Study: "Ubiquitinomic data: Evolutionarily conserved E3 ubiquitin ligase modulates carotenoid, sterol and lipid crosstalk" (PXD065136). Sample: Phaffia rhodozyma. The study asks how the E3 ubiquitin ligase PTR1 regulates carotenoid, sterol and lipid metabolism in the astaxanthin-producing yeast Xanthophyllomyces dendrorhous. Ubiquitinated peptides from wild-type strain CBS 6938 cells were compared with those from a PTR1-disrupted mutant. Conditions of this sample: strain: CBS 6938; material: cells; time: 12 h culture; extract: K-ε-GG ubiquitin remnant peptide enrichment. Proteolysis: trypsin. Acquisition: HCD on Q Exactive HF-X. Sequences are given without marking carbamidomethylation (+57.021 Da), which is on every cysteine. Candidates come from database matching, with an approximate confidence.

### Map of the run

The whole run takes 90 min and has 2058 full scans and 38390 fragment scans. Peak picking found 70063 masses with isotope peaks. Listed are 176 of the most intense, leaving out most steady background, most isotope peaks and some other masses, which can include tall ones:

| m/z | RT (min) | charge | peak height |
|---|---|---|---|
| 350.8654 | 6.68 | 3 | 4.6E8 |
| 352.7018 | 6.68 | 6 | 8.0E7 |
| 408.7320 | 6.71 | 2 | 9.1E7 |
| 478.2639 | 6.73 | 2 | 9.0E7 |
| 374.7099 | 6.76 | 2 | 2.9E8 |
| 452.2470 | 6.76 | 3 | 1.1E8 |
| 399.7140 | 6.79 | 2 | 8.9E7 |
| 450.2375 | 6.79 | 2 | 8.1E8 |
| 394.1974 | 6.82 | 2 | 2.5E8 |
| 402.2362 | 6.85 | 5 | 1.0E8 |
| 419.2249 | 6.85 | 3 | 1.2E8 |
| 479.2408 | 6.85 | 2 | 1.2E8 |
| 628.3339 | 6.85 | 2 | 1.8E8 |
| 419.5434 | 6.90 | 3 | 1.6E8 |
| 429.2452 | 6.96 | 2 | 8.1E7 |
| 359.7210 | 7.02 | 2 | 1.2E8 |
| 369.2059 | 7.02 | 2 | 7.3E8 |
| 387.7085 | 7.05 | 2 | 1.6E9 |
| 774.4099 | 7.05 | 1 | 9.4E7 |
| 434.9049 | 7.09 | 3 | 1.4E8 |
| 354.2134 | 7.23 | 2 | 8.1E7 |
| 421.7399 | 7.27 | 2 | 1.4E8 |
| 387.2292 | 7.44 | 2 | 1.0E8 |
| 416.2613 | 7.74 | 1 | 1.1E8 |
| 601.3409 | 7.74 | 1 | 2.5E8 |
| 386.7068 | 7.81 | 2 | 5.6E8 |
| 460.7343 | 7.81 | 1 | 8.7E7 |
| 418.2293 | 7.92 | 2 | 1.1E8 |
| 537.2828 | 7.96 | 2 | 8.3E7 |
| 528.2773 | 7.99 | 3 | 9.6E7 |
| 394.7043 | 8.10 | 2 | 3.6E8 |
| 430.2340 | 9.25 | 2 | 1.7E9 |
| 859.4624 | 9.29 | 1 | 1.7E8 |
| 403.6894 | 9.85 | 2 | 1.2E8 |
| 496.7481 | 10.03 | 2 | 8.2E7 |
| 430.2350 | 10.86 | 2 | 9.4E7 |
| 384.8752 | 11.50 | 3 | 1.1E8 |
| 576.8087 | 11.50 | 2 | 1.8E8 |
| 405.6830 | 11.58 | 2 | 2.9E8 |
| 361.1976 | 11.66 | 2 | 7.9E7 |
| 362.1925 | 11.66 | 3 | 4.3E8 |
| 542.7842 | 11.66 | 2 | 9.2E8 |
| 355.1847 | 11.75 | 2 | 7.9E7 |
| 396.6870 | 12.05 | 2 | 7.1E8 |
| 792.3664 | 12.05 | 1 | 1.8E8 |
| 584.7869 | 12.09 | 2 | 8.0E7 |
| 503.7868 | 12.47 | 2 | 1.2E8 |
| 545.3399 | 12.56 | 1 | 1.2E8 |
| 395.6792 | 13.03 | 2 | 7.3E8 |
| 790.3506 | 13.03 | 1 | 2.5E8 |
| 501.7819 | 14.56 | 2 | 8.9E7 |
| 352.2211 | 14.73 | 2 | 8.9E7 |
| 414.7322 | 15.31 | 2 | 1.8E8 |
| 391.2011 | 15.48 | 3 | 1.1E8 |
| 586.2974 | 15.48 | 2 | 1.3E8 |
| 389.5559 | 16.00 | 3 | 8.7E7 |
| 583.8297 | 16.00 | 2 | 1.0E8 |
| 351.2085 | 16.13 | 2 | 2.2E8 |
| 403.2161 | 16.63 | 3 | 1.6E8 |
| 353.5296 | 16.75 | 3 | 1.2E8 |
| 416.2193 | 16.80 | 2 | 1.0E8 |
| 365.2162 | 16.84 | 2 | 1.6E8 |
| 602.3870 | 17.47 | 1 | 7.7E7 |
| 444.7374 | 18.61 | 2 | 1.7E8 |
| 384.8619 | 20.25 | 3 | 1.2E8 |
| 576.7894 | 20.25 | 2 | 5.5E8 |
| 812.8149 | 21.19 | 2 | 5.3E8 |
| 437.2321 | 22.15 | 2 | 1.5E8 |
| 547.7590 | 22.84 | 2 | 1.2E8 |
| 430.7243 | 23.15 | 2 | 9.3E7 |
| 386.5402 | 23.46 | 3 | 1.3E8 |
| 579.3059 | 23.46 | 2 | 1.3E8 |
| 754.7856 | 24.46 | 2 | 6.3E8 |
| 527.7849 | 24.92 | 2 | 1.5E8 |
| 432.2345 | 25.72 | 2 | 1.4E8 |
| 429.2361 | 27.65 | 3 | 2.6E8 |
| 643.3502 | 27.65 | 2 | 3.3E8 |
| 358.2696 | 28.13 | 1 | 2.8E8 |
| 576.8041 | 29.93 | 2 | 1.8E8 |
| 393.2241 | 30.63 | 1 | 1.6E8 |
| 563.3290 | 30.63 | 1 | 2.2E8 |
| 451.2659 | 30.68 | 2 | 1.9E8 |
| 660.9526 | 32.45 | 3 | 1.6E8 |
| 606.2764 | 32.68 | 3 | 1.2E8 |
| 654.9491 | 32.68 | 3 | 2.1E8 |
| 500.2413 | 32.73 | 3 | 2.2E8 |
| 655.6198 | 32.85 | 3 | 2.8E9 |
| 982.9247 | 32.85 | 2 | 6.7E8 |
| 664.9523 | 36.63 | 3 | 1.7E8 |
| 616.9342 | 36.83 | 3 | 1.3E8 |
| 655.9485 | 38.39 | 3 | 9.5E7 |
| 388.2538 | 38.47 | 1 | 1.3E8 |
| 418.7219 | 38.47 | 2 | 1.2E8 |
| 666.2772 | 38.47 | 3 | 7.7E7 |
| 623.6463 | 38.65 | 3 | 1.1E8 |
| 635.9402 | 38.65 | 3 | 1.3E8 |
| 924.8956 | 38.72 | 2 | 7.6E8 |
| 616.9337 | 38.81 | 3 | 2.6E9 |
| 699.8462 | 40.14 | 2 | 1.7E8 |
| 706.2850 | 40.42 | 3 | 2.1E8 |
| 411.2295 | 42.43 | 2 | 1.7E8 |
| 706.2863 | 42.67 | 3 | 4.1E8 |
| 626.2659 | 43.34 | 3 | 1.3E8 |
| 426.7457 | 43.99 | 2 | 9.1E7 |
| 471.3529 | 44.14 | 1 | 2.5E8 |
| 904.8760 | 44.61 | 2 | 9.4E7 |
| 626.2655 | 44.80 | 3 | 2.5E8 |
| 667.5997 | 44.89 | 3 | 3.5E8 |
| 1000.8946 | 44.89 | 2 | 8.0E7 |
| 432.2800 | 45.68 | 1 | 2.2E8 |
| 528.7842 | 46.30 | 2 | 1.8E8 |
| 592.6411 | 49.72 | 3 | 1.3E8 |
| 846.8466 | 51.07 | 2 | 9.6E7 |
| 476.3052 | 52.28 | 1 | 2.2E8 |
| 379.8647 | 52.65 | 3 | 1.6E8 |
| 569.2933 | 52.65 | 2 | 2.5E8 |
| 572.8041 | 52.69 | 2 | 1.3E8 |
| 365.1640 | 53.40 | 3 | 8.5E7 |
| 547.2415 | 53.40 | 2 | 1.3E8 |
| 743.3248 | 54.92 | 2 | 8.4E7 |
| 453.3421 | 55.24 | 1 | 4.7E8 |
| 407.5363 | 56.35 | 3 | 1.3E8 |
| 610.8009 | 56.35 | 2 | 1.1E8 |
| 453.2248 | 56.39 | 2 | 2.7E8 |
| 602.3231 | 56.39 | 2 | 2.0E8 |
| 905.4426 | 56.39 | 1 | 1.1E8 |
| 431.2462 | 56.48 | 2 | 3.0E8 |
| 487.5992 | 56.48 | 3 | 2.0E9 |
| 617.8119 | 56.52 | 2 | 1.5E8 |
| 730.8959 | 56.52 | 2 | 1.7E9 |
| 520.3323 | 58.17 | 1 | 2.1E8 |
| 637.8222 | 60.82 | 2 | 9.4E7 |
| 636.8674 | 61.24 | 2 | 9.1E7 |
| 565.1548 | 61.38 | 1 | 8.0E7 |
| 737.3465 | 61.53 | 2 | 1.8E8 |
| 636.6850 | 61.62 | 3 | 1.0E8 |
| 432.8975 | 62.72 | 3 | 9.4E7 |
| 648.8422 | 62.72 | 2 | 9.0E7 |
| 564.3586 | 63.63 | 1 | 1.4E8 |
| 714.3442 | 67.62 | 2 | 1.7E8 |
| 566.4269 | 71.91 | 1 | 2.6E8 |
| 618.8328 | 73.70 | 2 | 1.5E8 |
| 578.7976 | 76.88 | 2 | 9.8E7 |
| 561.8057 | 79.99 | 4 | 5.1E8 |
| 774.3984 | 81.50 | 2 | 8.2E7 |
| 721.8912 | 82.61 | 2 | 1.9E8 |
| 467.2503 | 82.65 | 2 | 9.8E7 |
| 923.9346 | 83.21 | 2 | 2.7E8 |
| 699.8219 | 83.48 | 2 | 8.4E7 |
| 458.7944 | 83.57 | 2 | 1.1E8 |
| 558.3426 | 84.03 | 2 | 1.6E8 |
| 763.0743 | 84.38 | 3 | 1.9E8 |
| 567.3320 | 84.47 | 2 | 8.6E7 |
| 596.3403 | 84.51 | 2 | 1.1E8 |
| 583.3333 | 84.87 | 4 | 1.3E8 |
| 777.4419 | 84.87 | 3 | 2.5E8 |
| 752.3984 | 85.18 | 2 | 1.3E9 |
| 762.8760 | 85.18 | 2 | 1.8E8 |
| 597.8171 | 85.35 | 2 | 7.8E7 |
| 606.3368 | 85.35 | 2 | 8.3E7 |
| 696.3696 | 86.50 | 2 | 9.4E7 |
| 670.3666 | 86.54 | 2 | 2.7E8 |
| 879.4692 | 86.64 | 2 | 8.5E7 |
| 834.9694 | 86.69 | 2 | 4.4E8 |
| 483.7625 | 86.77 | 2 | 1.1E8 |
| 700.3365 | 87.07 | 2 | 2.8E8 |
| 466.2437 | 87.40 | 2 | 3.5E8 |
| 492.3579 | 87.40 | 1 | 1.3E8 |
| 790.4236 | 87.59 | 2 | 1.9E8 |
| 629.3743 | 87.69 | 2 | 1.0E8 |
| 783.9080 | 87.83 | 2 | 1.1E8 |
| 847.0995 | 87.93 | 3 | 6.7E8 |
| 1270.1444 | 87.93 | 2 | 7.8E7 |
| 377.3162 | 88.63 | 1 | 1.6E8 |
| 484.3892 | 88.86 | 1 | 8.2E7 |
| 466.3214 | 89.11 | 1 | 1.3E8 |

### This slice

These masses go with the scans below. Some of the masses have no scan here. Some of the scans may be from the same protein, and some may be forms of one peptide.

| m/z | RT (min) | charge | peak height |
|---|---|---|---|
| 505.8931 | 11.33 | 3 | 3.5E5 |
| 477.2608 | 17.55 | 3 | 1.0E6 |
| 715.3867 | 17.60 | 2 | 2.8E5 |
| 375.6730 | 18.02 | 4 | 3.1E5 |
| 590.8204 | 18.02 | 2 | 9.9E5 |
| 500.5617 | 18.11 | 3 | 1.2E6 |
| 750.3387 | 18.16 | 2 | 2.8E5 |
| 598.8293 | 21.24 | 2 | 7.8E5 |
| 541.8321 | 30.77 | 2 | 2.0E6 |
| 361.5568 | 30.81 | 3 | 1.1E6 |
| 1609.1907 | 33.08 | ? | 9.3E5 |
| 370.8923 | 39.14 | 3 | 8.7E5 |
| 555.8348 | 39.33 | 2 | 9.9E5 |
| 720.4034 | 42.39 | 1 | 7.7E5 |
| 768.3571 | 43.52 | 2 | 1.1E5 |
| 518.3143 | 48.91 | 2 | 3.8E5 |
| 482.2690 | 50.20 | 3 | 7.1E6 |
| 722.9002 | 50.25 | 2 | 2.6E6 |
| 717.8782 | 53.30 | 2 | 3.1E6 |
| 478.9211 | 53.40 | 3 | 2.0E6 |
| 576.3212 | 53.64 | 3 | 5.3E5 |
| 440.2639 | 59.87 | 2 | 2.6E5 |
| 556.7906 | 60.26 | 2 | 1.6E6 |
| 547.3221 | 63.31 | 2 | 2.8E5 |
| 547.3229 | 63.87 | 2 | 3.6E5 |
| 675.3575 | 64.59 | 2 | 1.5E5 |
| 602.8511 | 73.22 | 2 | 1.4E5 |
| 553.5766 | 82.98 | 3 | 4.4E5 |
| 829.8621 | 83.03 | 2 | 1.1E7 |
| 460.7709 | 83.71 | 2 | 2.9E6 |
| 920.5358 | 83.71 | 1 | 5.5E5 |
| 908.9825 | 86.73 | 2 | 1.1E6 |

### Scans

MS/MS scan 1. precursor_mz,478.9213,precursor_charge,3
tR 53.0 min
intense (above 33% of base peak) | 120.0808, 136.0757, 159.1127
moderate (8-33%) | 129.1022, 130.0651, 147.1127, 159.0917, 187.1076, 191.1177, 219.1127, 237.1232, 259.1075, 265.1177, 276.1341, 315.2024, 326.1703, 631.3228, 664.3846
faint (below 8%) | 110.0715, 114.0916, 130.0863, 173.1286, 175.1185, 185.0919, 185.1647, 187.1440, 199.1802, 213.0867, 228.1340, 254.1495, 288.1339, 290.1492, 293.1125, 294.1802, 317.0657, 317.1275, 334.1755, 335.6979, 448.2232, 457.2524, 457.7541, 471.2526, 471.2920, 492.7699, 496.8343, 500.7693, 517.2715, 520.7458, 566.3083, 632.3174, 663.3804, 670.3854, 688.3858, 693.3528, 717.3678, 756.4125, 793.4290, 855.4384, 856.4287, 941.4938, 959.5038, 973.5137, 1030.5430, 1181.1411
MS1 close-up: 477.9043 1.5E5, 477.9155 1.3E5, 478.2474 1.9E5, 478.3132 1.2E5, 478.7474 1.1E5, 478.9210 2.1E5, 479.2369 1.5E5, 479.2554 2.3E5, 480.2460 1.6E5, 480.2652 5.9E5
Annotation: 276.1341: y2 +WA, 717.3678: y6, 959.5038: y7 +K[GG], 1030.5430: y8 +A, 187.1076: b2 +SV, 334.1755: b3 +F, 941.4938: y7-H2O, 471.2526: y7-H2O^2+, 159.1127: a2, 290.1492: internal-FAA, 120.0808: imm F, 159.0917: imm W
Proposed peptide: SVFAAK[GG]RPSTWA, probability 99%
Source protein: 60s ribosomal protein l20 (A0A0F7SYB0, Phaffia rhodozyma)

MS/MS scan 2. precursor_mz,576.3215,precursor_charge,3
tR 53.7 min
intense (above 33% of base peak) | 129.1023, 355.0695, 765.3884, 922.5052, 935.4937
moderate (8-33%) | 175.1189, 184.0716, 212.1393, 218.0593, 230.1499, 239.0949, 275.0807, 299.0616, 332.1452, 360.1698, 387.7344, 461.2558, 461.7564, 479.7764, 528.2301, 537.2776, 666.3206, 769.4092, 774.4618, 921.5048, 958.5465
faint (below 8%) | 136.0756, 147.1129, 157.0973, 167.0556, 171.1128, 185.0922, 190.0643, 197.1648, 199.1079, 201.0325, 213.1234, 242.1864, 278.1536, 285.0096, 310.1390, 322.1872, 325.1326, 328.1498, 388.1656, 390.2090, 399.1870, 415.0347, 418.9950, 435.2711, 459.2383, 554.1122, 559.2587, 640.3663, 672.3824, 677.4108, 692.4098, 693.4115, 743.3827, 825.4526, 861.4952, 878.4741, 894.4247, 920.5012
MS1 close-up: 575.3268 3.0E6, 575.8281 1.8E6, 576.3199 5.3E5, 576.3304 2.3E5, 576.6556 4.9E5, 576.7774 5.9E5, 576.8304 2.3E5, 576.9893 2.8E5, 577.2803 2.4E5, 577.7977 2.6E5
Annotation: 175.1189: y1 +R, 322.1872: y2 +F, 435.2711: y3 +L, 677.4108: y4 +K[GG], 774.4618: y5 +P, 387.7344: y5^2+, 861.4952: y6 +S, 958.5465: y7 +P, 479.7764: y7^2+, 743.3827: y12^2+, 242.1864: b2 +KL, 640.3663: b6, 769.4092: b7 +E, 310.1390: internal-PTE-H2O, 328.1498: internal-PTE, 399.1870: internal-PTEA, 528.2301: internal-PTEAE
Proposed peptide: KLPTEAEPSPK[GG]LFR, probability 99%
Source protein: 60s ribosomal protein l20 (A0A0F7SYB0, Phaffia rhodozyma)
Probably mixed in: GCGIVEFTNR (2+), giving 218.0593: b2, 275.0807: b3, 388.1656: b4, 390.2090: y3, 537.2776: y4, 666.3206: y5, 765.3884: y6, 878.4741: y7, 935.4937: y8

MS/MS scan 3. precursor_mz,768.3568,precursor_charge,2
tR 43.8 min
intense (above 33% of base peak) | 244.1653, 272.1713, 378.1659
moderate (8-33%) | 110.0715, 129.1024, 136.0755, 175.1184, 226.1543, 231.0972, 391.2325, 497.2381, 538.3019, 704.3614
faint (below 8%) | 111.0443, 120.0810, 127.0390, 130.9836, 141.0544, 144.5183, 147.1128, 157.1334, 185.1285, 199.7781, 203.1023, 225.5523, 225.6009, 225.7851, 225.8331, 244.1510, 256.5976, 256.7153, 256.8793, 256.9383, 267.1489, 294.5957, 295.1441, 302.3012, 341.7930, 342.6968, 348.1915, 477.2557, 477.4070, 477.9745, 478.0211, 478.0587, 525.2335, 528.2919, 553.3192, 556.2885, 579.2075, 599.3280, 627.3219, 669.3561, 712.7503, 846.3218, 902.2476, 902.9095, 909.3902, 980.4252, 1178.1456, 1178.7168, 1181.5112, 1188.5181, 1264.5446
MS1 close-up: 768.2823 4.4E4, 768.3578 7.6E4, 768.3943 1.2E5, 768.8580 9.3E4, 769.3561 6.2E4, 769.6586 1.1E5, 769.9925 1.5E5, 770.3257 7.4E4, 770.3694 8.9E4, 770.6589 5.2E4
Annotation: 175.1184: y1 +R, 272.1713: y2 +P, 909.3902: y7, 980.4252: y8 +A, 1188.5181: y10 +AH, 185.1285: b2 +AI, 348.1915: b3 +Y, 556.2885: b5 +AH, 627.3219: b6 +A, 1264.5446: b11, 157.1334: a2, 528.2919: a5, 599.3280: a6, 110.0715: imm H, 120.0810: imm F, 136.0755: imm Y
Proposed peptide: AIYAHASQFCDPR, probability 99%
Source protein: Pre-mRNA-splicing factor SYF1 (A0A0F7SJC8, Phaffia rhodozyma)

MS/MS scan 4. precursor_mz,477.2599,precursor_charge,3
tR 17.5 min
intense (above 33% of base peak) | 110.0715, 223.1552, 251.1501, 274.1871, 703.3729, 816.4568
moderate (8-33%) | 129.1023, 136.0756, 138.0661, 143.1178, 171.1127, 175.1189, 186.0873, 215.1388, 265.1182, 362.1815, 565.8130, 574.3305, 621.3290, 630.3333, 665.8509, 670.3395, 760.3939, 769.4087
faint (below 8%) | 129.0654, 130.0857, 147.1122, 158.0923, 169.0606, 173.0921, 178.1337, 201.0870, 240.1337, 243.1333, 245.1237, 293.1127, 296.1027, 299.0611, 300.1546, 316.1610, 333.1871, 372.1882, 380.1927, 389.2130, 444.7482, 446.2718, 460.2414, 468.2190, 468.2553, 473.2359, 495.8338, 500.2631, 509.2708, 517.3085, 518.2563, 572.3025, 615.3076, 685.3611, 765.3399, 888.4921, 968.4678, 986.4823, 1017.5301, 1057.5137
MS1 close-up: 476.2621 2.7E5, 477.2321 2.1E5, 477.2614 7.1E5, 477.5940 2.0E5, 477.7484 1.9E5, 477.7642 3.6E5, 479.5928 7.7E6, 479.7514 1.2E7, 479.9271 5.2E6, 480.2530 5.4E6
Annotation: 175.1189: y1 +R, 274.1871: y2 +V, 389.2130: y3 +D, 518.2563: y4 +E, 760.3939: y5 +K[GG], 888.4921: y6 +K, 444.7482: y6^2+, 1017.5301: y7 +E, 509.2708: y7^2+, 565.8130: y8^2+ +I, 630.3333: y9^2+ +E, 665.8509: y10^2+ +A, 171.1127: b2 +VA, 300.1546: b3 +E, 158.0923: y1-NH3, 372.1882: y3-NH3, 500.2631: y7-H2O^2+, 621.3290: y9-H2O^2+, 143.1178: a2, 615.3076: internal-KK[GG]ED
Proposed peptide: VAEIEKK[GG]EDVR, probability 95%
Source protein: 60s ribosomal protein l20 (A0A0F7SYB0, Phaffia rhodozyma)
Probably mixed in: HLEGALASR (2+), giving 251.1501: b2, 333.1871: y3, 380.1927: b3, 446.2718: y4, 517.3085: y5, 574.3305: y6, 703.3729: y7, 816.4568: y8

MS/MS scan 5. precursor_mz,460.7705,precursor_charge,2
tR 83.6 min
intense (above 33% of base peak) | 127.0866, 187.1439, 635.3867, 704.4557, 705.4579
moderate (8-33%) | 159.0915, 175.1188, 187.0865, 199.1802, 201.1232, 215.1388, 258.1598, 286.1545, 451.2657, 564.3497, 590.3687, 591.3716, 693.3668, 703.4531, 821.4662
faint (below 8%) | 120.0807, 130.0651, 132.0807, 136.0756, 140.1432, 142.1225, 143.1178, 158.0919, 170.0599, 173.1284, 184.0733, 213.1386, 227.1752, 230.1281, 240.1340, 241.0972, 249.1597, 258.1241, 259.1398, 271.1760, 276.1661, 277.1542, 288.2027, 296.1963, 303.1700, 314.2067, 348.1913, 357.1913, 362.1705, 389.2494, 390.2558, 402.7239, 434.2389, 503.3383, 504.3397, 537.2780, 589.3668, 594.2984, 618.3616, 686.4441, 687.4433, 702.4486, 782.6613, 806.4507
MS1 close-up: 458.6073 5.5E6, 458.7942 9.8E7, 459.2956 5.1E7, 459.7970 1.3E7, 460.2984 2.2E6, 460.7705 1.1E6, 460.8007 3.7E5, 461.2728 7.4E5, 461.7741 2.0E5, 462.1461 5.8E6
Annotation: 175.1188: y1 +R, 288.2027: y2 +L, 451.2657: y3 +Y, 564.3497: y4 +L, 635.3867: y5 +A, 821.4662: y6 +W, 286.1545: b2 +VW, 357.1913: b3 +A, 158.0919: y1-NH3, 271.1760: y2-NH3, 434.2389: y3-NH3, 618.3616: y5-NH3, 402.7239: y6-NH3^2+, 258.1598: a2, 348.1913: internal-ALY, 136.0756: imm Y, 159.0915: imm W
Proposed peptide: VWALYLR, probability 99%
Source protein: Pre-mRNA-splicing factor SYF1 (A0A0F7SJC8, Phaffia rhodozyma)

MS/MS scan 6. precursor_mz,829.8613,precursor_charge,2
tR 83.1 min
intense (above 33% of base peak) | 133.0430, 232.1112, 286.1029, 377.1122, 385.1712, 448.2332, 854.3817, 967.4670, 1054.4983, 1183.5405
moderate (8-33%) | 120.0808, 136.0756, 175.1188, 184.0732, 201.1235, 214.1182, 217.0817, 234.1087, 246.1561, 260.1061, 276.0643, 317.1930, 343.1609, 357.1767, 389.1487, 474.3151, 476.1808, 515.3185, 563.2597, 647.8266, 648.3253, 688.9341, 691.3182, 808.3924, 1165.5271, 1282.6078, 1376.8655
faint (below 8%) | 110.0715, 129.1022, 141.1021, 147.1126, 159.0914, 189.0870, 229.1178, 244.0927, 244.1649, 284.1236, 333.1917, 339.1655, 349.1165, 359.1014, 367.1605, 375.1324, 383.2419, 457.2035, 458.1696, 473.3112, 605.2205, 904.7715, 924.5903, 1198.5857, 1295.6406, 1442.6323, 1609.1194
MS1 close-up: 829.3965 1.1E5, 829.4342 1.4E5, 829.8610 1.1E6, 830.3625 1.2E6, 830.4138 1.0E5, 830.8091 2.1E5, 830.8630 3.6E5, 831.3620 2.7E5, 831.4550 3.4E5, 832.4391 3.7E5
Annotation: 175.1188: y1 +R, 246.1561: y2 +A, 317.1930: y3 +A, 448.2332: y4 +M, 563.2597: y5 +D, 691.3182: y6 +Q, 854.3817: y7 +Y, 967.4670: y8 +L, 1054.4983: y9 +S, 1183.5405: y10 +E, 1282.6078: y11 +V, 1442.6323: y12 +C, 217.0817: b2 +TD, 377.1122: b3 +C, 476.1808: b4 +V, 605.2205: b5 +E, 1165.5271: y10-H2O, 359.1014: b3-H2O, 458.1696: b4-H2O, 189.0870: a2, 349.1165: a3, 201.1235: internal-SL, 229.1178: internal-VE, 232.1112: internal-CV-CO, 244.0927: internal-QD, 260.1061: internal-CV, 276.0643: internal-DC, 375.1324: internal-DCV, 389.1487: internal-CVE, 133.0430: imm C(cam), 136.0756: imm Y
Proposed peptide: TDCVESLYQDMAAR, probability 99%
Source protein: 60s ribosomal protein l20 (A0A0F7SYB0, Phaffia rhodozyma)

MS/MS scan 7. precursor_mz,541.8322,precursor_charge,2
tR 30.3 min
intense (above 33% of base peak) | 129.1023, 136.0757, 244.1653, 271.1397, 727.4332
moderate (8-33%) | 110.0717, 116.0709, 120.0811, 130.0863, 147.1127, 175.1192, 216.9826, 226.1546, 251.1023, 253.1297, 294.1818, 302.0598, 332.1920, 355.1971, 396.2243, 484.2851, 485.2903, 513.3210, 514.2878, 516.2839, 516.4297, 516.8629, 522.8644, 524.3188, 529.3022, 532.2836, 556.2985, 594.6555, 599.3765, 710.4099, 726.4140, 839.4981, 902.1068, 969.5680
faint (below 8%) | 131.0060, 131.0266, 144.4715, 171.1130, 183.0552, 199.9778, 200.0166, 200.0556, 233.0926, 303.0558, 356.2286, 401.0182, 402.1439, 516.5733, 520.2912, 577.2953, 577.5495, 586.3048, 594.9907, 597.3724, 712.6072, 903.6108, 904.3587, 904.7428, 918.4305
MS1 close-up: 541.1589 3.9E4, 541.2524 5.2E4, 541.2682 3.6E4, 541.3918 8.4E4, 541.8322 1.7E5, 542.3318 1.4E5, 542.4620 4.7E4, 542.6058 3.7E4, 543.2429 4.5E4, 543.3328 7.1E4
Annotation: 147.1127: y1 +K, 244.1653: y2 +P, 599.3765: y5 +LLE, 727.4332: y6 +Q, 969.5680: y7 +K[GG], 485.2903: y7^2+, 356.2286: b2 +IK[GG], 484.2851: b3 +Q, 597.3724: b4 +L, 839.4981: b6 +LE, 129.1023: y1-H2O, 130.0863: y1-NH3, 226.1546: y2-H2O, 355.1971: y3-H2O, 710.4099: y6-NH3
Proposed peptide: IK[GG]QLLEPK, probability 99%
Source protein: 60s ribosomal protein l20 (A0A0F7SYB0, Phaffia rhodozyma)

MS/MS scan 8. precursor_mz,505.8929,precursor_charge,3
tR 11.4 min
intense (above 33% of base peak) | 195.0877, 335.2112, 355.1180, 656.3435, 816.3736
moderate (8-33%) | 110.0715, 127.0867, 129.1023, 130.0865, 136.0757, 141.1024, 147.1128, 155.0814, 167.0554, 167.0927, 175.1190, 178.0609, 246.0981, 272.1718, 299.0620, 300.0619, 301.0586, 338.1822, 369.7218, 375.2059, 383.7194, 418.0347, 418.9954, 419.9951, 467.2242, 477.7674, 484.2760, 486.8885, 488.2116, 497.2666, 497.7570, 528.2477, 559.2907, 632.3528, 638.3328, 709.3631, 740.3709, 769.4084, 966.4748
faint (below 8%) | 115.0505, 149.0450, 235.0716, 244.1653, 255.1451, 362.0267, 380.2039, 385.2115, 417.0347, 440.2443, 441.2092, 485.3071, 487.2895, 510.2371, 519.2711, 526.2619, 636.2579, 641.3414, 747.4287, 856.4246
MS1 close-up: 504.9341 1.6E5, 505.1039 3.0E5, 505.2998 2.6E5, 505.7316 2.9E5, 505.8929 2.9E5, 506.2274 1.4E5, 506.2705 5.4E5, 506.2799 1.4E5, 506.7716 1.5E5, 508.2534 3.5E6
Annotation: 175.1190: y1 +R, 338.1822: y2 +Y, 467.2242: y3 +E, 709.3631: y4 +K[GG], 510.2371: y6^2+ +M[Oxidation]Y, 110.0715: imm H, 136.0757: imm Y
Proposed peptide: SGTHNM[Oxidation]YK[GG]EYR, probability 90%
Source protein: 60s ribosomal protein l20 (A0A0F7SYB0, Phaffia rhodozyma)

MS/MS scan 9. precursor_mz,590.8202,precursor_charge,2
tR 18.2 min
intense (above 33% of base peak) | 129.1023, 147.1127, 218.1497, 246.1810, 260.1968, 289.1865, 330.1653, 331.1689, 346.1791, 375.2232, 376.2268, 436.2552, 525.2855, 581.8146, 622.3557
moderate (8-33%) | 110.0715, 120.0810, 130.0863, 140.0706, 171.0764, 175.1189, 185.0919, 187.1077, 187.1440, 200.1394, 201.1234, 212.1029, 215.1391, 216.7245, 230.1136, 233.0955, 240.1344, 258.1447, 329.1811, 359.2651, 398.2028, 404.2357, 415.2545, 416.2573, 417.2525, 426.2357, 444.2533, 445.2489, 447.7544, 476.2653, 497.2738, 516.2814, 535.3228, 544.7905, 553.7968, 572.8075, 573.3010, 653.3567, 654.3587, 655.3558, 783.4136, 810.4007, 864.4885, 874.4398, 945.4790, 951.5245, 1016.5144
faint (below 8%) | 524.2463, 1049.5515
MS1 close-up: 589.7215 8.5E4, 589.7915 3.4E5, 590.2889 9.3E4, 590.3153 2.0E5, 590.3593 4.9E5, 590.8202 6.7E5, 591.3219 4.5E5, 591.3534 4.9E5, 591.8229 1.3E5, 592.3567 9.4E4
Annotation: 147.1127: y1 +K, 218.1497: y2 +A, 289.1865: y3 +A, 436.2552: y4 +F, 535.3228: y5 +V, 622.3557: y6 +S, 864.4885: y7 +K[GG], 951.5245: y8 +S, 476.2653: y8^2+, 230.1136: b2 +QT, 129.1023: y1-H2O, 130.0863: y1-NH3, 200.1394: y2-H2O, 201.1234: y2-NH3, 212.1029: b2-H2O, 874.4398: b7-H2O, 945.4790: b8-H2O, 1016.5144: b9-H2O, 581.8146: precursor-H2O^2+, 120.0810: imm F
Proposed peptide: QTSK[GG]SVFAAK, probability 99%
Source protein: 60s ribosomal protein l20 (A0A0F7SYB0, Phaffia rhodozyma)

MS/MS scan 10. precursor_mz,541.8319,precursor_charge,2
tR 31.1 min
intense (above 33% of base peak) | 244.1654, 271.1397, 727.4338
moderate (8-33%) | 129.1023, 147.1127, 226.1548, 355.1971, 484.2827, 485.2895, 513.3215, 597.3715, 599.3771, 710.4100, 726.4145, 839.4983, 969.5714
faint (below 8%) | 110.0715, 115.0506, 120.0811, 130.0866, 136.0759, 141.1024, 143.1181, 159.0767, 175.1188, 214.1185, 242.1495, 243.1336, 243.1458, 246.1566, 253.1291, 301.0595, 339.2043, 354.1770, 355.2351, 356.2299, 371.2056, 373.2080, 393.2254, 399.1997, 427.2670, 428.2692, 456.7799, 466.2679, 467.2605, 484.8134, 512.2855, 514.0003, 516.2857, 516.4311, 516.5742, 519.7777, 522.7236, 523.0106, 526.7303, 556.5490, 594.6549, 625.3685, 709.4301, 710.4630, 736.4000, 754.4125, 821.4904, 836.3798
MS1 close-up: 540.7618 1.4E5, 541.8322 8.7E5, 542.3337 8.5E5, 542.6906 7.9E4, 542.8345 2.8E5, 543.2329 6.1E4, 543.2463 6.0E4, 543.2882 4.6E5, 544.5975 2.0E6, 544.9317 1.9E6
Same precursor as scan 7. Recurring here: scan 7's b4, b6, y1, y2, y5, y6, y7 and y7^2+.
Annotation: 147.1127: y1 +K, 244.1654: y2 +P, 373.2080: y3 +E, 599.3771: y5 +LL, 727.4338: y6 +Q, 969.5714: y7 +K[GG], 485.2895: y7^2+, 356.2299: b2 +IK[GG], 484.2827: b3 +Q, 597.3715: b4 +L, 839.4983: b6 +LE, 129.1023: y1-H2O, 130.0866: y1-NH3, 226.1548: y2-H2O, 355.1971: y3-H2O, 709.4301: y6-H2O, 710.4100: y6-NH3, 339.2043: b2-NH3, 467.2605: b3-NH3, 821.4904: b6-H2O, 242.1495: internal-QL, 243.1336: internal-LE, 355.2351: internal-QLL, 371.2056: internal-K[GG]Q
Proposed peptide: IK[GG]QLLEPK, probability 99%
Source protein: 60s ribosomal protein l20 (A0A0F7SYB0, Phaffia rhodozyma)

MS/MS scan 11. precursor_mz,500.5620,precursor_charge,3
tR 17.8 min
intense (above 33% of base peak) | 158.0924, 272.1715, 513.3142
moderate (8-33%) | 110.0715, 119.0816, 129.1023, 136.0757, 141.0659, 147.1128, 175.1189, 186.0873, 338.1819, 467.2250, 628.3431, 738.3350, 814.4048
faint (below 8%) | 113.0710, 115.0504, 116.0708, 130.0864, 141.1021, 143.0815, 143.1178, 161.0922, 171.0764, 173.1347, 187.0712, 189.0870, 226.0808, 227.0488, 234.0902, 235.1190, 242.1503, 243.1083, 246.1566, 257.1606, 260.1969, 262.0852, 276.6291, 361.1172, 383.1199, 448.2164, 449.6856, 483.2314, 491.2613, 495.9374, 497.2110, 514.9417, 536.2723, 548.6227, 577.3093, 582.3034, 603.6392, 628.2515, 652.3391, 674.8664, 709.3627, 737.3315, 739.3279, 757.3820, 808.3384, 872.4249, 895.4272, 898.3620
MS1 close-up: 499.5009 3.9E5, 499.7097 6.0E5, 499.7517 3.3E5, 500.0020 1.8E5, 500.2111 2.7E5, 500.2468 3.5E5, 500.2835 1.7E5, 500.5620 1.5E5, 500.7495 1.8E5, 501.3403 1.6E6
Relative to scan 8, this peptide measures about 15.99 Da lighter. Recurring here: scan 8's y1, y2, y3 and y4.
Annotation: 175.1189: y1 +R, 338.1819: y2 +Y, 467.2250: y3 +E, 709.3627: y4 +K[GG], 872.4249: y5 +Y, 497.2110: b5, 628.2515: b6 +M, 158.0924: y1-NH3, 110.0715: imm H, 136.0757: imm Y
Proposed peptide: SGTHNMYK[GG]EYR, probability 99%
Source protein: 60s ribosomal protein l20 (A0A0F7SYB0, Phaffia rhodozyma)

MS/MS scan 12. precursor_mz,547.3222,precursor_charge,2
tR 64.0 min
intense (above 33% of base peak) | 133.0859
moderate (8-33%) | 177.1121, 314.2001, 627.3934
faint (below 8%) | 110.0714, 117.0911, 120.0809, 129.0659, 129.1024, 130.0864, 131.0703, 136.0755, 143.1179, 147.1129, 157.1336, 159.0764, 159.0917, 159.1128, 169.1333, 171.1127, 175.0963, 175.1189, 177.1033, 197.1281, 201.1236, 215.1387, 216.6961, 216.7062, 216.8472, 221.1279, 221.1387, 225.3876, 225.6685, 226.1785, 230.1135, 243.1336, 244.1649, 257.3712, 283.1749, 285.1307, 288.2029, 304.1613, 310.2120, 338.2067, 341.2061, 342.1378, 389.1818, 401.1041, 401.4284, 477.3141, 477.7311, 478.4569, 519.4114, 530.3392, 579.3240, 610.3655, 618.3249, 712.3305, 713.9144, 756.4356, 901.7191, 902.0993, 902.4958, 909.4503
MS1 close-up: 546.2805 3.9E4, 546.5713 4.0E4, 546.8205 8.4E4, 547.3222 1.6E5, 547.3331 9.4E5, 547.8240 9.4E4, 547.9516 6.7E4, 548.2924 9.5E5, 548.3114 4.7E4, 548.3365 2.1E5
Annotation: 175.1189: y1 +R, 288.2029: y2 +L, 530.3392: y3 +K[GG], 627.3934: y4 +P, 314.2001: y4^2+, 756.4356: y5 +E, 338.2067: b3 +[Gln->pyro-Glu]-QLL, 610.3655: y4-NH3, 902.4958: b7-NH3, 197.1281: a2, 310.2120: a3
Proposed peptide: [Gln->pyro-Glu]-QLLEPK[GG]LR, probability 99%
Source protein: 60s ribosomal protein l20 (A0A0F7SYB0, Phaffia rhodozyma)

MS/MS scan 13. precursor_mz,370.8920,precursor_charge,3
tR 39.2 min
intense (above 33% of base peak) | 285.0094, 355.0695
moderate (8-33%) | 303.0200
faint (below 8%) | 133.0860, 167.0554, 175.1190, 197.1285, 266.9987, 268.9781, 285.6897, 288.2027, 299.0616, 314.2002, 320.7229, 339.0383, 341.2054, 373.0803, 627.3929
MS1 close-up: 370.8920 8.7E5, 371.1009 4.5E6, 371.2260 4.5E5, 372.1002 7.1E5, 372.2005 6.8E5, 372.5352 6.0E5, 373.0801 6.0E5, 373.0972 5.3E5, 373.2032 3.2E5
Against scan 12, this peptide measures about 17.02 Da heavier. Recurring here: scan 12's y1, y2, y4 and y4^2+.
Annotation: 175.1190: y1 +R, 288.2027: y2 +L, 627.3929: y4 +PK[GG], 314.2002: y4^2+
Proposed peptide: QLLEPK[GG]LR, probability 90%
Source protein: 60s ribosomal protein l20 (A0A0F7SYB0, Phaffia rhodozyma)

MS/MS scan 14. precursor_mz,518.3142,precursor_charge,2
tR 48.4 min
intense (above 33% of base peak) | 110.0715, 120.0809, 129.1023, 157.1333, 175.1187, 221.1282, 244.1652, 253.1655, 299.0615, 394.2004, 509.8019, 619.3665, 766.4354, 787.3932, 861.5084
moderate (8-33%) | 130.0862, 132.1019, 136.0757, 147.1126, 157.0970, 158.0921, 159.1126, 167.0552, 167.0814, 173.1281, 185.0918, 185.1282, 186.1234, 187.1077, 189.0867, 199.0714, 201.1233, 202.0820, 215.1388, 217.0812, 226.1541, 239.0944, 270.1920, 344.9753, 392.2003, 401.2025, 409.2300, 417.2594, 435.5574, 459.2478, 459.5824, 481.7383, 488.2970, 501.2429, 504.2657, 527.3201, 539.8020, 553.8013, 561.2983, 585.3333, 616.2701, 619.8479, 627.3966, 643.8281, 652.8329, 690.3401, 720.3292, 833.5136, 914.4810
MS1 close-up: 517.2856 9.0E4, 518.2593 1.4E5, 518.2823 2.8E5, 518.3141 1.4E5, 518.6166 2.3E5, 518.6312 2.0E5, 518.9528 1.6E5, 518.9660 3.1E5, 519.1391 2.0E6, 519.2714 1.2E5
Annotation: 175.1187: y1 +R, 409.2300: y3 +PH, 619.3665: y5 +PL, 766.4354: y6 +F, 270.1920: b2 +LR, 417.2594: b3 +F, 627.3966: b5 +PL, 861.5084: b7 +PH, 158.0921: y1-NH3, 392.2003: y3-NH3, 253.1655: b2-NH3, 833.5136: a7, 509.8019: precursor-NH3^2+, 110.0715: imm H, 120.0809: imm F
Proposed peptide: LRFPLPHR, probability 95%
Source protein: 60s ribosomal protein l20 (A0A0F7SYB0, Phaffia rhodozyma)

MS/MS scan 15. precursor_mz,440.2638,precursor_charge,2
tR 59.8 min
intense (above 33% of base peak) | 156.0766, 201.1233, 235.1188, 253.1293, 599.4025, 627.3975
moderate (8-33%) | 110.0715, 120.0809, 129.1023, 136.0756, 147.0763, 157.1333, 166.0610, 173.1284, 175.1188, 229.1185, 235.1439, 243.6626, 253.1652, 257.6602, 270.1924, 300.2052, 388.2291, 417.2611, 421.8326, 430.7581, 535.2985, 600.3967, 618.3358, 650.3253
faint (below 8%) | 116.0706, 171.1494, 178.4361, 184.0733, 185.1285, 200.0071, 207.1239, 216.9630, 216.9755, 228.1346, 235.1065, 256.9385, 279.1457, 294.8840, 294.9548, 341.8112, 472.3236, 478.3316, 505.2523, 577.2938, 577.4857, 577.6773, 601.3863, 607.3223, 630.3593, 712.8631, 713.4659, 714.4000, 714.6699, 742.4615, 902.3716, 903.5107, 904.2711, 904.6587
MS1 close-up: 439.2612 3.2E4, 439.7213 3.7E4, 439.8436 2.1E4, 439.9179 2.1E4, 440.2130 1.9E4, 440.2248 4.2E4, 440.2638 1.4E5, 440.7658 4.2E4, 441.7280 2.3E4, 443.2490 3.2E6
Relative to scan 14, the neutral mass is about 156.10 Da lighter. Recurring here: that scan's b2, b3 and b5. Shifted by that mass: scan 14's y3 to 253.1293 (y2 here).
Annotation: 156.0766: y1 +H, 253.1293: y2 +P, 270.1924: b2 +LR, 417.2611: b3 +F, 257.6602: b4^2+ +P, 627.3975: b5 +L, 235.1188: y2-H2O, 253.1652: b2-NH3, 599.4025: a5, 110.0715: imm H, 120.0809: imm F
Proposed peptide: LRFPLPH, probability 95%
Source protein: 60s ribosomal protein l20 (A0A0F7SYB0, Phaffia rhodozyma)

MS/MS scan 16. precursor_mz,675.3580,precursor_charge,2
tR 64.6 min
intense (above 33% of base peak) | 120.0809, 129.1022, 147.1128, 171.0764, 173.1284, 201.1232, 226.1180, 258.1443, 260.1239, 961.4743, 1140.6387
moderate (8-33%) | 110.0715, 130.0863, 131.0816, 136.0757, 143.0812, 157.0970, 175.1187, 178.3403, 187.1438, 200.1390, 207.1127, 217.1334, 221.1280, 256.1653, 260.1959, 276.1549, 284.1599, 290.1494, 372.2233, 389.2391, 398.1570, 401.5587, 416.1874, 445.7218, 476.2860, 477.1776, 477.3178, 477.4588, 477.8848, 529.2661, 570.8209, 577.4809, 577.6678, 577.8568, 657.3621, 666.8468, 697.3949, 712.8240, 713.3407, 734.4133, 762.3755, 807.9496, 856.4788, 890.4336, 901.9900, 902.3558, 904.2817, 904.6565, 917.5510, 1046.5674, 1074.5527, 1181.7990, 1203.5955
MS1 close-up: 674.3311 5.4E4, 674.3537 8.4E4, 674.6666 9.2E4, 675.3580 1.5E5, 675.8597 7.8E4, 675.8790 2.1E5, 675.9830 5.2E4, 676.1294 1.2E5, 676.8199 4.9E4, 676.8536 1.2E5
Annotation: 147.1128: y1 +K, 276.1549: y2 +E, 389.2391: y3 +L, 762.3755: b6, 890.4336: b7 +Q, 445.7218: b7^2+, 961.4743: b8 +A, 1074.5527: b9 +L, 1203.5955: b10 +E, 129.1022: y1-H2O, 130.0863: y1-NH3, 258.1443: y2-H2O, 529.2661: b9-NH3^2+, 1046.5674: a9, 666.8468: precursor-NH3^2+, 120.0809: imm F
Proposed peptide: TRDLFEQALEK, probability 99%
Source protein: Pre-mRNA-splicing factor SYF1 (A0A0F7SJC8, Phaffia rhodozyma)

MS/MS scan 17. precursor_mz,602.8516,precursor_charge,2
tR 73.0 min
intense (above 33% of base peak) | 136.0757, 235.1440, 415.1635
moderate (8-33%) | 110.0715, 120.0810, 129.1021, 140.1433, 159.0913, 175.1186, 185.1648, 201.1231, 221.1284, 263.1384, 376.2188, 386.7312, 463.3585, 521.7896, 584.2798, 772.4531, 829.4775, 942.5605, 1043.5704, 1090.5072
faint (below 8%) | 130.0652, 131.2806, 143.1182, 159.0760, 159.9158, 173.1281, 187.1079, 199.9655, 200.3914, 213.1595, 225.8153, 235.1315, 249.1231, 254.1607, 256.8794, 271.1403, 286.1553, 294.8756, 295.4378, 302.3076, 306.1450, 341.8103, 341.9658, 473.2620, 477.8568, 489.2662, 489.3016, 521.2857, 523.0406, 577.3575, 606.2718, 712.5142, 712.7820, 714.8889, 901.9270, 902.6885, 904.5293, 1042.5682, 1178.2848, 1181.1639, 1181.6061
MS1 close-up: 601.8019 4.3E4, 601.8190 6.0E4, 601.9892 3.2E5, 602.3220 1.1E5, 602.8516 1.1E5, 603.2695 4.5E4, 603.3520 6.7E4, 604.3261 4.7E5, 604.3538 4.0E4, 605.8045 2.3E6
Annotation: 489.3016: y5, 772.4531: y8 +PSV, 386.7312: y8^2+, 942.5605: y10 +LG, 263.1384: b2 +YV, 376.2188: b3 +L, 829.4775: b8, 129.1021: y1-H2O, 235.1440: a2, 136.0757: imm Y
Proposed peptide: YVLGPSVLAGTK, probability 90%
Source protein: Pre-mRNA-splicing factor SYF1 (A0A0F7SJC8, Phaffia rhodozyma)

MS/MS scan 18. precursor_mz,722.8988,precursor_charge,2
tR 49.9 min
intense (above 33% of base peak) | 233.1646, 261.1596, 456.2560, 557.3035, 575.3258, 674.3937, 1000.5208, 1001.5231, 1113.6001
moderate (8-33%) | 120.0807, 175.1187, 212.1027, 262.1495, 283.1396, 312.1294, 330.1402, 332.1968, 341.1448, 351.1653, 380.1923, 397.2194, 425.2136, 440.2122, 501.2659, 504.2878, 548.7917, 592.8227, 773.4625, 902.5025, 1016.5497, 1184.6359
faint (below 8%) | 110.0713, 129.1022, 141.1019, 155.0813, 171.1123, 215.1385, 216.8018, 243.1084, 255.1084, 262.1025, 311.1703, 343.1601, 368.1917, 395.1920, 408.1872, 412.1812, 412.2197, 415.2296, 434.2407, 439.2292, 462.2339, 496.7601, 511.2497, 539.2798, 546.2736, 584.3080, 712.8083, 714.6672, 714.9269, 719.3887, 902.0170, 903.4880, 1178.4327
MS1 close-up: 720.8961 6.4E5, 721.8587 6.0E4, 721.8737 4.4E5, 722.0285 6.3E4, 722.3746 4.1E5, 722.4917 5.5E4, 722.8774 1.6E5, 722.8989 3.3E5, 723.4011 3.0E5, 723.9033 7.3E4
Annotation: 175.1187: y1 +R, 262.1495: y2 +S, 504.2878: y3 +K[GG], 575.3258: y4 +A, 674.3937: y5 +V, 773.4625: y6 +V, 902.5025: y7 +E, 1016.5497: y8 +N, 1113.6001: y9 +P, 557.3035: y9^2+, 1184.6359: y10 +A, 592.8227: y10^2+, 261.1596: b2 +IF, 332.1968: b3 +A, 548.7917: y9-NH3^2+, 584.3080: y10-NH3^2+, 233.1646: a2, 171.1123: internal-VA, 212.1027: internal-PN, 283.1396: internal-APN, 341.1448: internal-PNE, 343.1601: internal-NEV, 412.1812: internal-APNE, 440.2122: internal-PNEV, 539.2798: internal-PNEVV, 120.0807: imm F
Proposed peptide: IFAPNEVVAK[GG]SR, probability 99%
Source protein: 60s ribosomal protein l20 (A0A0F7SYB0, Phaffia rhodozyma)

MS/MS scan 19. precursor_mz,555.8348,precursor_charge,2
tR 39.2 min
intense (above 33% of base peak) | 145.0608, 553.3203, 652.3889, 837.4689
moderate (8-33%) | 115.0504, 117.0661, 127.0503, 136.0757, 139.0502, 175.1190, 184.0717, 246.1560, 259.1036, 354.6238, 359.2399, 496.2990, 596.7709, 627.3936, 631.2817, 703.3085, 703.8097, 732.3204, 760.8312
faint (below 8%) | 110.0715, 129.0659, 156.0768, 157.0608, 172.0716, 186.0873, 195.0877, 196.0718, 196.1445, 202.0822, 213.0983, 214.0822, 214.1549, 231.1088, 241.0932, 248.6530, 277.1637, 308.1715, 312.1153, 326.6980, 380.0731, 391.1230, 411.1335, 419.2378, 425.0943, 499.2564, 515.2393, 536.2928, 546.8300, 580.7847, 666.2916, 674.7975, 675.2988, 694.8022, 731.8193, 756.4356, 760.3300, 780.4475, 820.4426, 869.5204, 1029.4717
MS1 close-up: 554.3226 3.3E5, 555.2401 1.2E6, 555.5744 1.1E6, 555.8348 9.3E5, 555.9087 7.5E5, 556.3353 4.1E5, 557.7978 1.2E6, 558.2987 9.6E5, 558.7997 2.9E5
Compared with scan 12, this peptide measures about 17.03 Da heavier. Recurring here: scan 12's y1, y4 and y5.
Annotation: 175.1190: y1 +R, 627.3936: y4 +PK[GG]L, 756.4356: y5 +E, 869.5204: y6 +L, 214.1549: a2, 546.8300: precursor-H2O^2+
Proposed peptide: QLLEPK[GG]LR, probability 90%
Source protein: 60s ribosomal protein l20 (A0A0F7SYB0, Phaffia rhodozyma)

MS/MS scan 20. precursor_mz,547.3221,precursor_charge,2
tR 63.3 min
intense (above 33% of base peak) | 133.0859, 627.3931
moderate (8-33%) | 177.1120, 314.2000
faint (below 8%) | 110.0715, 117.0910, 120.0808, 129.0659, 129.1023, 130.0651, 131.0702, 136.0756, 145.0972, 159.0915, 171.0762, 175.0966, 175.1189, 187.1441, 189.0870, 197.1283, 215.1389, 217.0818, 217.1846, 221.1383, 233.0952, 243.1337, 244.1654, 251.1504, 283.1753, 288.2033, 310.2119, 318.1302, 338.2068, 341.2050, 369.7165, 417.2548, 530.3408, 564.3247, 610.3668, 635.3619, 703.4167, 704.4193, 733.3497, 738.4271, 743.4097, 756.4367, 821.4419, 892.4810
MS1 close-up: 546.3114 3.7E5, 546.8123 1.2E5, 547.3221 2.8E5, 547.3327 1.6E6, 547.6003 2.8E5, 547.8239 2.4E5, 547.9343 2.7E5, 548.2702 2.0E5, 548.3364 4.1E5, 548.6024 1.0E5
Same precursor as scan 12. Shared peaks include that scan's b3, y1, y2, y3, y4, y4^2+ and y5.
Annotation: 175.1189: y1 +R, 288.2033: y2 +L, 530.3408: y3 +K[GG], 627.3931: y4 +P, 314.2000: y4^2+, 756.4367: y5 +E, 338.2068: b3 +[Gln->pyro-Glu]-QLL, 610.3668: y4-NH3, 738.4271: y5-H2O, 369.7165: y5-H2O^2+, 197.1283: a2, 310.2119: a3
Proposed peptide: [Gln->pyro-Glu]-QLLEPK[GG]LR, probability 99%
Source protein: 60s ribosomal protein l20 (A0A0F7SYB0, Phaffia rhodozyma)

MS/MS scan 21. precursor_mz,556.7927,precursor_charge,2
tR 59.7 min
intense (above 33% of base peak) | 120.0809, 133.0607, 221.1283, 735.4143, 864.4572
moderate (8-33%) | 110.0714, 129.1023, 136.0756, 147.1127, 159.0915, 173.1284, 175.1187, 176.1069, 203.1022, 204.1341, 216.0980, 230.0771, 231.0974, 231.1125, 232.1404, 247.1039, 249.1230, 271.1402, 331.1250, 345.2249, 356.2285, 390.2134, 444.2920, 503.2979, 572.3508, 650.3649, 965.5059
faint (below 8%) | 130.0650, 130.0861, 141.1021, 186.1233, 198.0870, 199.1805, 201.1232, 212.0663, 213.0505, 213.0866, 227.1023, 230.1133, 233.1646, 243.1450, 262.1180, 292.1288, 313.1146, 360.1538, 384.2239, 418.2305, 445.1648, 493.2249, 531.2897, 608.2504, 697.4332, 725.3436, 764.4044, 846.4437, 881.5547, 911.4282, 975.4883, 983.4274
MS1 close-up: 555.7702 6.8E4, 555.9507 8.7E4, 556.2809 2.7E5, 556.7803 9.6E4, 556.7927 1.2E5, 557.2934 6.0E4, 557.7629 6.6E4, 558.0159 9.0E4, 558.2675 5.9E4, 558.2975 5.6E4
Annotation: 175.1187: y1 +R, 232.1404: y2 +G, 345.2249: y3 +L, 444.2920: y4 +V, 572.3508: y5 +Q, 735.4143: y6 +Y, 864.4572: y7 +E, 965.5059: y8 +T, 249.1230: b2 +FT, 846.4437: y7-H2O, 231.1125: b2-H2O, 360.1538: b3-H2O, 221.1283: a2, 203.1022: internal-TE-CO, 213.0866: internal-TE-H2O, 231.0974: internal-TE, 292.1288: internal-YQ, 120.0809: imm F, 136.0756: imm Y
Proposed peptide: FTEYQVLGR, probability 99%
Source protein: 60s ribosomal protein l20 (A0A0F7SYB0, Phaffia rhodozyma)

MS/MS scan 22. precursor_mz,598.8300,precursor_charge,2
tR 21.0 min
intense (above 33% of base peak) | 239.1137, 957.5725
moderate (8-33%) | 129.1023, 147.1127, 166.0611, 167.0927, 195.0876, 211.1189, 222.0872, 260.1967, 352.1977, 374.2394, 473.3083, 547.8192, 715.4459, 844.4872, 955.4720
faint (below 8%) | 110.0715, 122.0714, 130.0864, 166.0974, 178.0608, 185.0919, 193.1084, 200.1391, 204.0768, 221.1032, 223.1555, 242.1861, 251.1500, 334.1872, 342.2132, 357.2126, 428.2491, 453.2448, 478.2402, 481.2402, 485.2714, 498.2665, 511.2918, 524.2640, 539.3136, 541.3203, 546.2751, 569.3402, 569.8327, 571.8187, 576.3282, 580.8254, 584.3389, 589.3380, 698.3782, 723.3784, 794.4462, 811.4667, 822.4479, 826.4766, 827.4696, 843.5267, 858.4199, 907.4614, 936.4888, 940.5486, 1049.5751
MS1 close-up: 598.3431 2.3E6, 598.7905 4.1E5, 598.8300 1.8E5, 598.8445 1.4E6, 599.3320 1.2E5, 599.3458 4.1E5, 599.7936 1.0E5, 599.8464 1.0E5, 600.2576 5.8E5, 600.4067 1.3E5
Compared with scan 2, the neutral mass is about 530.30 Da lighter. The peaks in common include that scan's b2. Moved by the same mass, divided by the ion's charge: that scan's y4 to 147.1127 (y1 here), y7 to 428.2491 (y4 here), y12^2+ to 478.2402 (y9^2+ here).
Annotation: 147.1127: y1 +K, 428.2491: y4 +PSP, 858.4199: y8, 955.4720: y9 +P, 478.2402: y9^2+, 242.1861: b2 +KL, 129.1023: y1-H2O, 130.0864: y1-NH3
Proposed peptide: KLPTEAEPSPK, probability 90%
Source protein: 60s ribosomal protein l20 (A0A0F7SYB0, Phaffia rhodozyma)

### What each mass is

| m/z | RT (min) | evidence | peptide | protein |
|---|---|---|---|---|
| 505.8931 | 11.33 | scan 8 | SGTHNM[Oxidation]YK[GG]EYR | 60s ribosomal protein l20 (A0A0F7SYB0) |
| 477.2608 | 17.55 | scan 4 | VAEIEKK[GG]EDVR | 60s ribosomal protein l20 (A0A0F7SYB0) |
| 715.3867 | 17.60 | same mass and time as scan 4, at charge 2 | VAEIEKK[GG]EDVR | 60s ribosomal protein l20 (A0A0F7SYB0) |
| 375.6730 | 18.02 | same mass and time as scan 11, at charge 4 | SGTHNMYK[GG]EYR | 60s ribosomal protein l20 (A0A0F7SYB0) |
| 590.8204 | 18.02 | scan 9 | QTSK[GG]SVFAAK | 60s ribosomal protein l20 (A0A0F7SYB0) |
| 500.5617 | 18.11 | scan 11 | SGTHNMYK[GG]EYR | 60s ribosomal protein l20 (A0A0F7SYB0) |
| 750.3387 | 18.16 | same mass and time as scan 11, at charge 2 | SGTHNMYK[GG]EYR | 60s ribosomal protein l20 (A0A0F7SYB0) |
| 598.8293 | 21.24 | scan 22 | KLPTEAEPSPK | 60s ribosomal protein l20 (A0A0F7SYB0) |
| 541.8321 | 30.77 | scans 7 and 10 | IK[GG]QLLEPK | 60s ribosomal protein l20 (A0A0F7SYB0) |
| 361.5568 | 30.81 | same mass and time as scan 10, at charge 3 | IK[GG]QLLEPK | 60s ribosomal protein l20 (A0A0F7SYB0) |
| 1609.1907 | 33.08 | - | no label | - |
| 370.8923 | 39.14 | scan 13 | QLLEPK[GG]LR | 60s ribosomal protein l20 (A0A0F7SYB0) |
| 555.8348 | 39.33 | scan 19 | QLLEPK[GG]LR | 60s ribosomal protein l20 (A0A0F7SYB0) |
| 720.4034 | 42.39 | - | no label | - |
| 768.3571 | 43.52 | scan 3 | AIYAHASQFCDPR | Pre-mRNA-splicing factor SYF1 (A0A0F7SJC8) |
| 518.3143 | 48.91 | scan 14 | LRFPLPHR | 60s ribosomal protein l20 (A0A0F7SYB0) |
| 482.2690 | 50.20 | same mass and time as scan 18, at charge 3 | IFAPNEVVAK[GG]SR | 60s ribosomal protein l20 (A0A0F7SYB0) |
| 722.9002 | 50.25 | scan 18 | IFAPNEVVAK[GG]SR | 60s ribosomal protein l20 (A0A0F7SYB0) |
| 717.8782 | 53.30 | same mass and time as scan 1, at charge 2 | SVFAAK[GG]RPSTWA | 60s ribosomal protein l20 (A0A0F7SYB0) |
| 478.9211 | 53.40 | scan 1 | SVFAAK[GG]RPSTWA | 60s ribosomal protein l20 (A0A0F7SYB0) |
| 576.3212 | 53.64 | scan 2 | KLPTEAEPSPK[GG]LFR | 60s ribosomal protein l20 (A0A0F7SYB0) |
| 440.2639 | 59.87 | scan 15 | LRFPLPH | 60s ribosomal protein l20 (A0A0F7SYB0) |
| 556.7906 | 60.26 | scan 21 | FTEYQVLGR | 60s ribosomal protein l20 (A0A0F7SYB0) |
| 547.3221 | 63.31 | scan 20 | [Gln->pyro-Glu]-QLLEPK[GG]LR | 60s ribosomal protein l20 (A0A0F7SYB0) |
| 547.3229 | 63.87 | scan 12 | [Gln->pyro-Glu]-QLLEPK[GG]LR | 60s ribosomal protein l20 (A0A0F7SYB0) |
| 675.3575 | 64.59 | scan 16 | TRDLFEQALEK | Pre-mRNA-splicing factor SYF1 (A0A0F7SJC8) |
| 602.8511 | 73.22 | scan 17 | YVLGPSVLAGTK | Pre-mRNA-splicing factor SYF1 (A0A0F7SJC8) |
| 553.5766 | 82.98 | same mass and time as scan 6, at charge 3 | TDCVESLYQDMAAR | 60s ribosomal protein l20 (A0A0F7SYB0) |
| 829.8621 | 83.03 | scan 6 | TDCVESLYQDMAAR | 60s ribosomal protein l20 (A0A0F7SYB0) |
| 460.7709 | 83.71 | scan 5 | VWALYLR | Pre-mRNA-splicing factor SYF1 (A0A0F7SJC8) |
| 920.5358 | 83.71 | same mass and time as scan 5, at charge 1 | VWALYLR | Pre-mRNA-splicing factor SYF1 (A0A0F7SJC8) |
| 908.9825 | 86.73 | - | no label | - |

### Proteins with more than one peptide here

- Scans 1, 2, 4, 6, 7, 8, 9, 10, 11, 12, 13, 14, 15, 18, 19, 20, 21 and 22: 13 peptides of 60s ribosomal protein l20 (A0A0F7SYB0, Phaffia rhodozyma). These scans cover residues 44-66, 69-80, 125-135, 140-153, 166-176, 180-195 and 197-212 of its 212 residues.
- Scans 3, 5, 16 and 17: 4 peptides of Pre-mRNA-splicing factor SYF1 (A0A0F7SJC8, Phaffia rhodozyma). These scans cover residues 120-131, 229-235, 767-777 and 877-889 of its 1015 residues.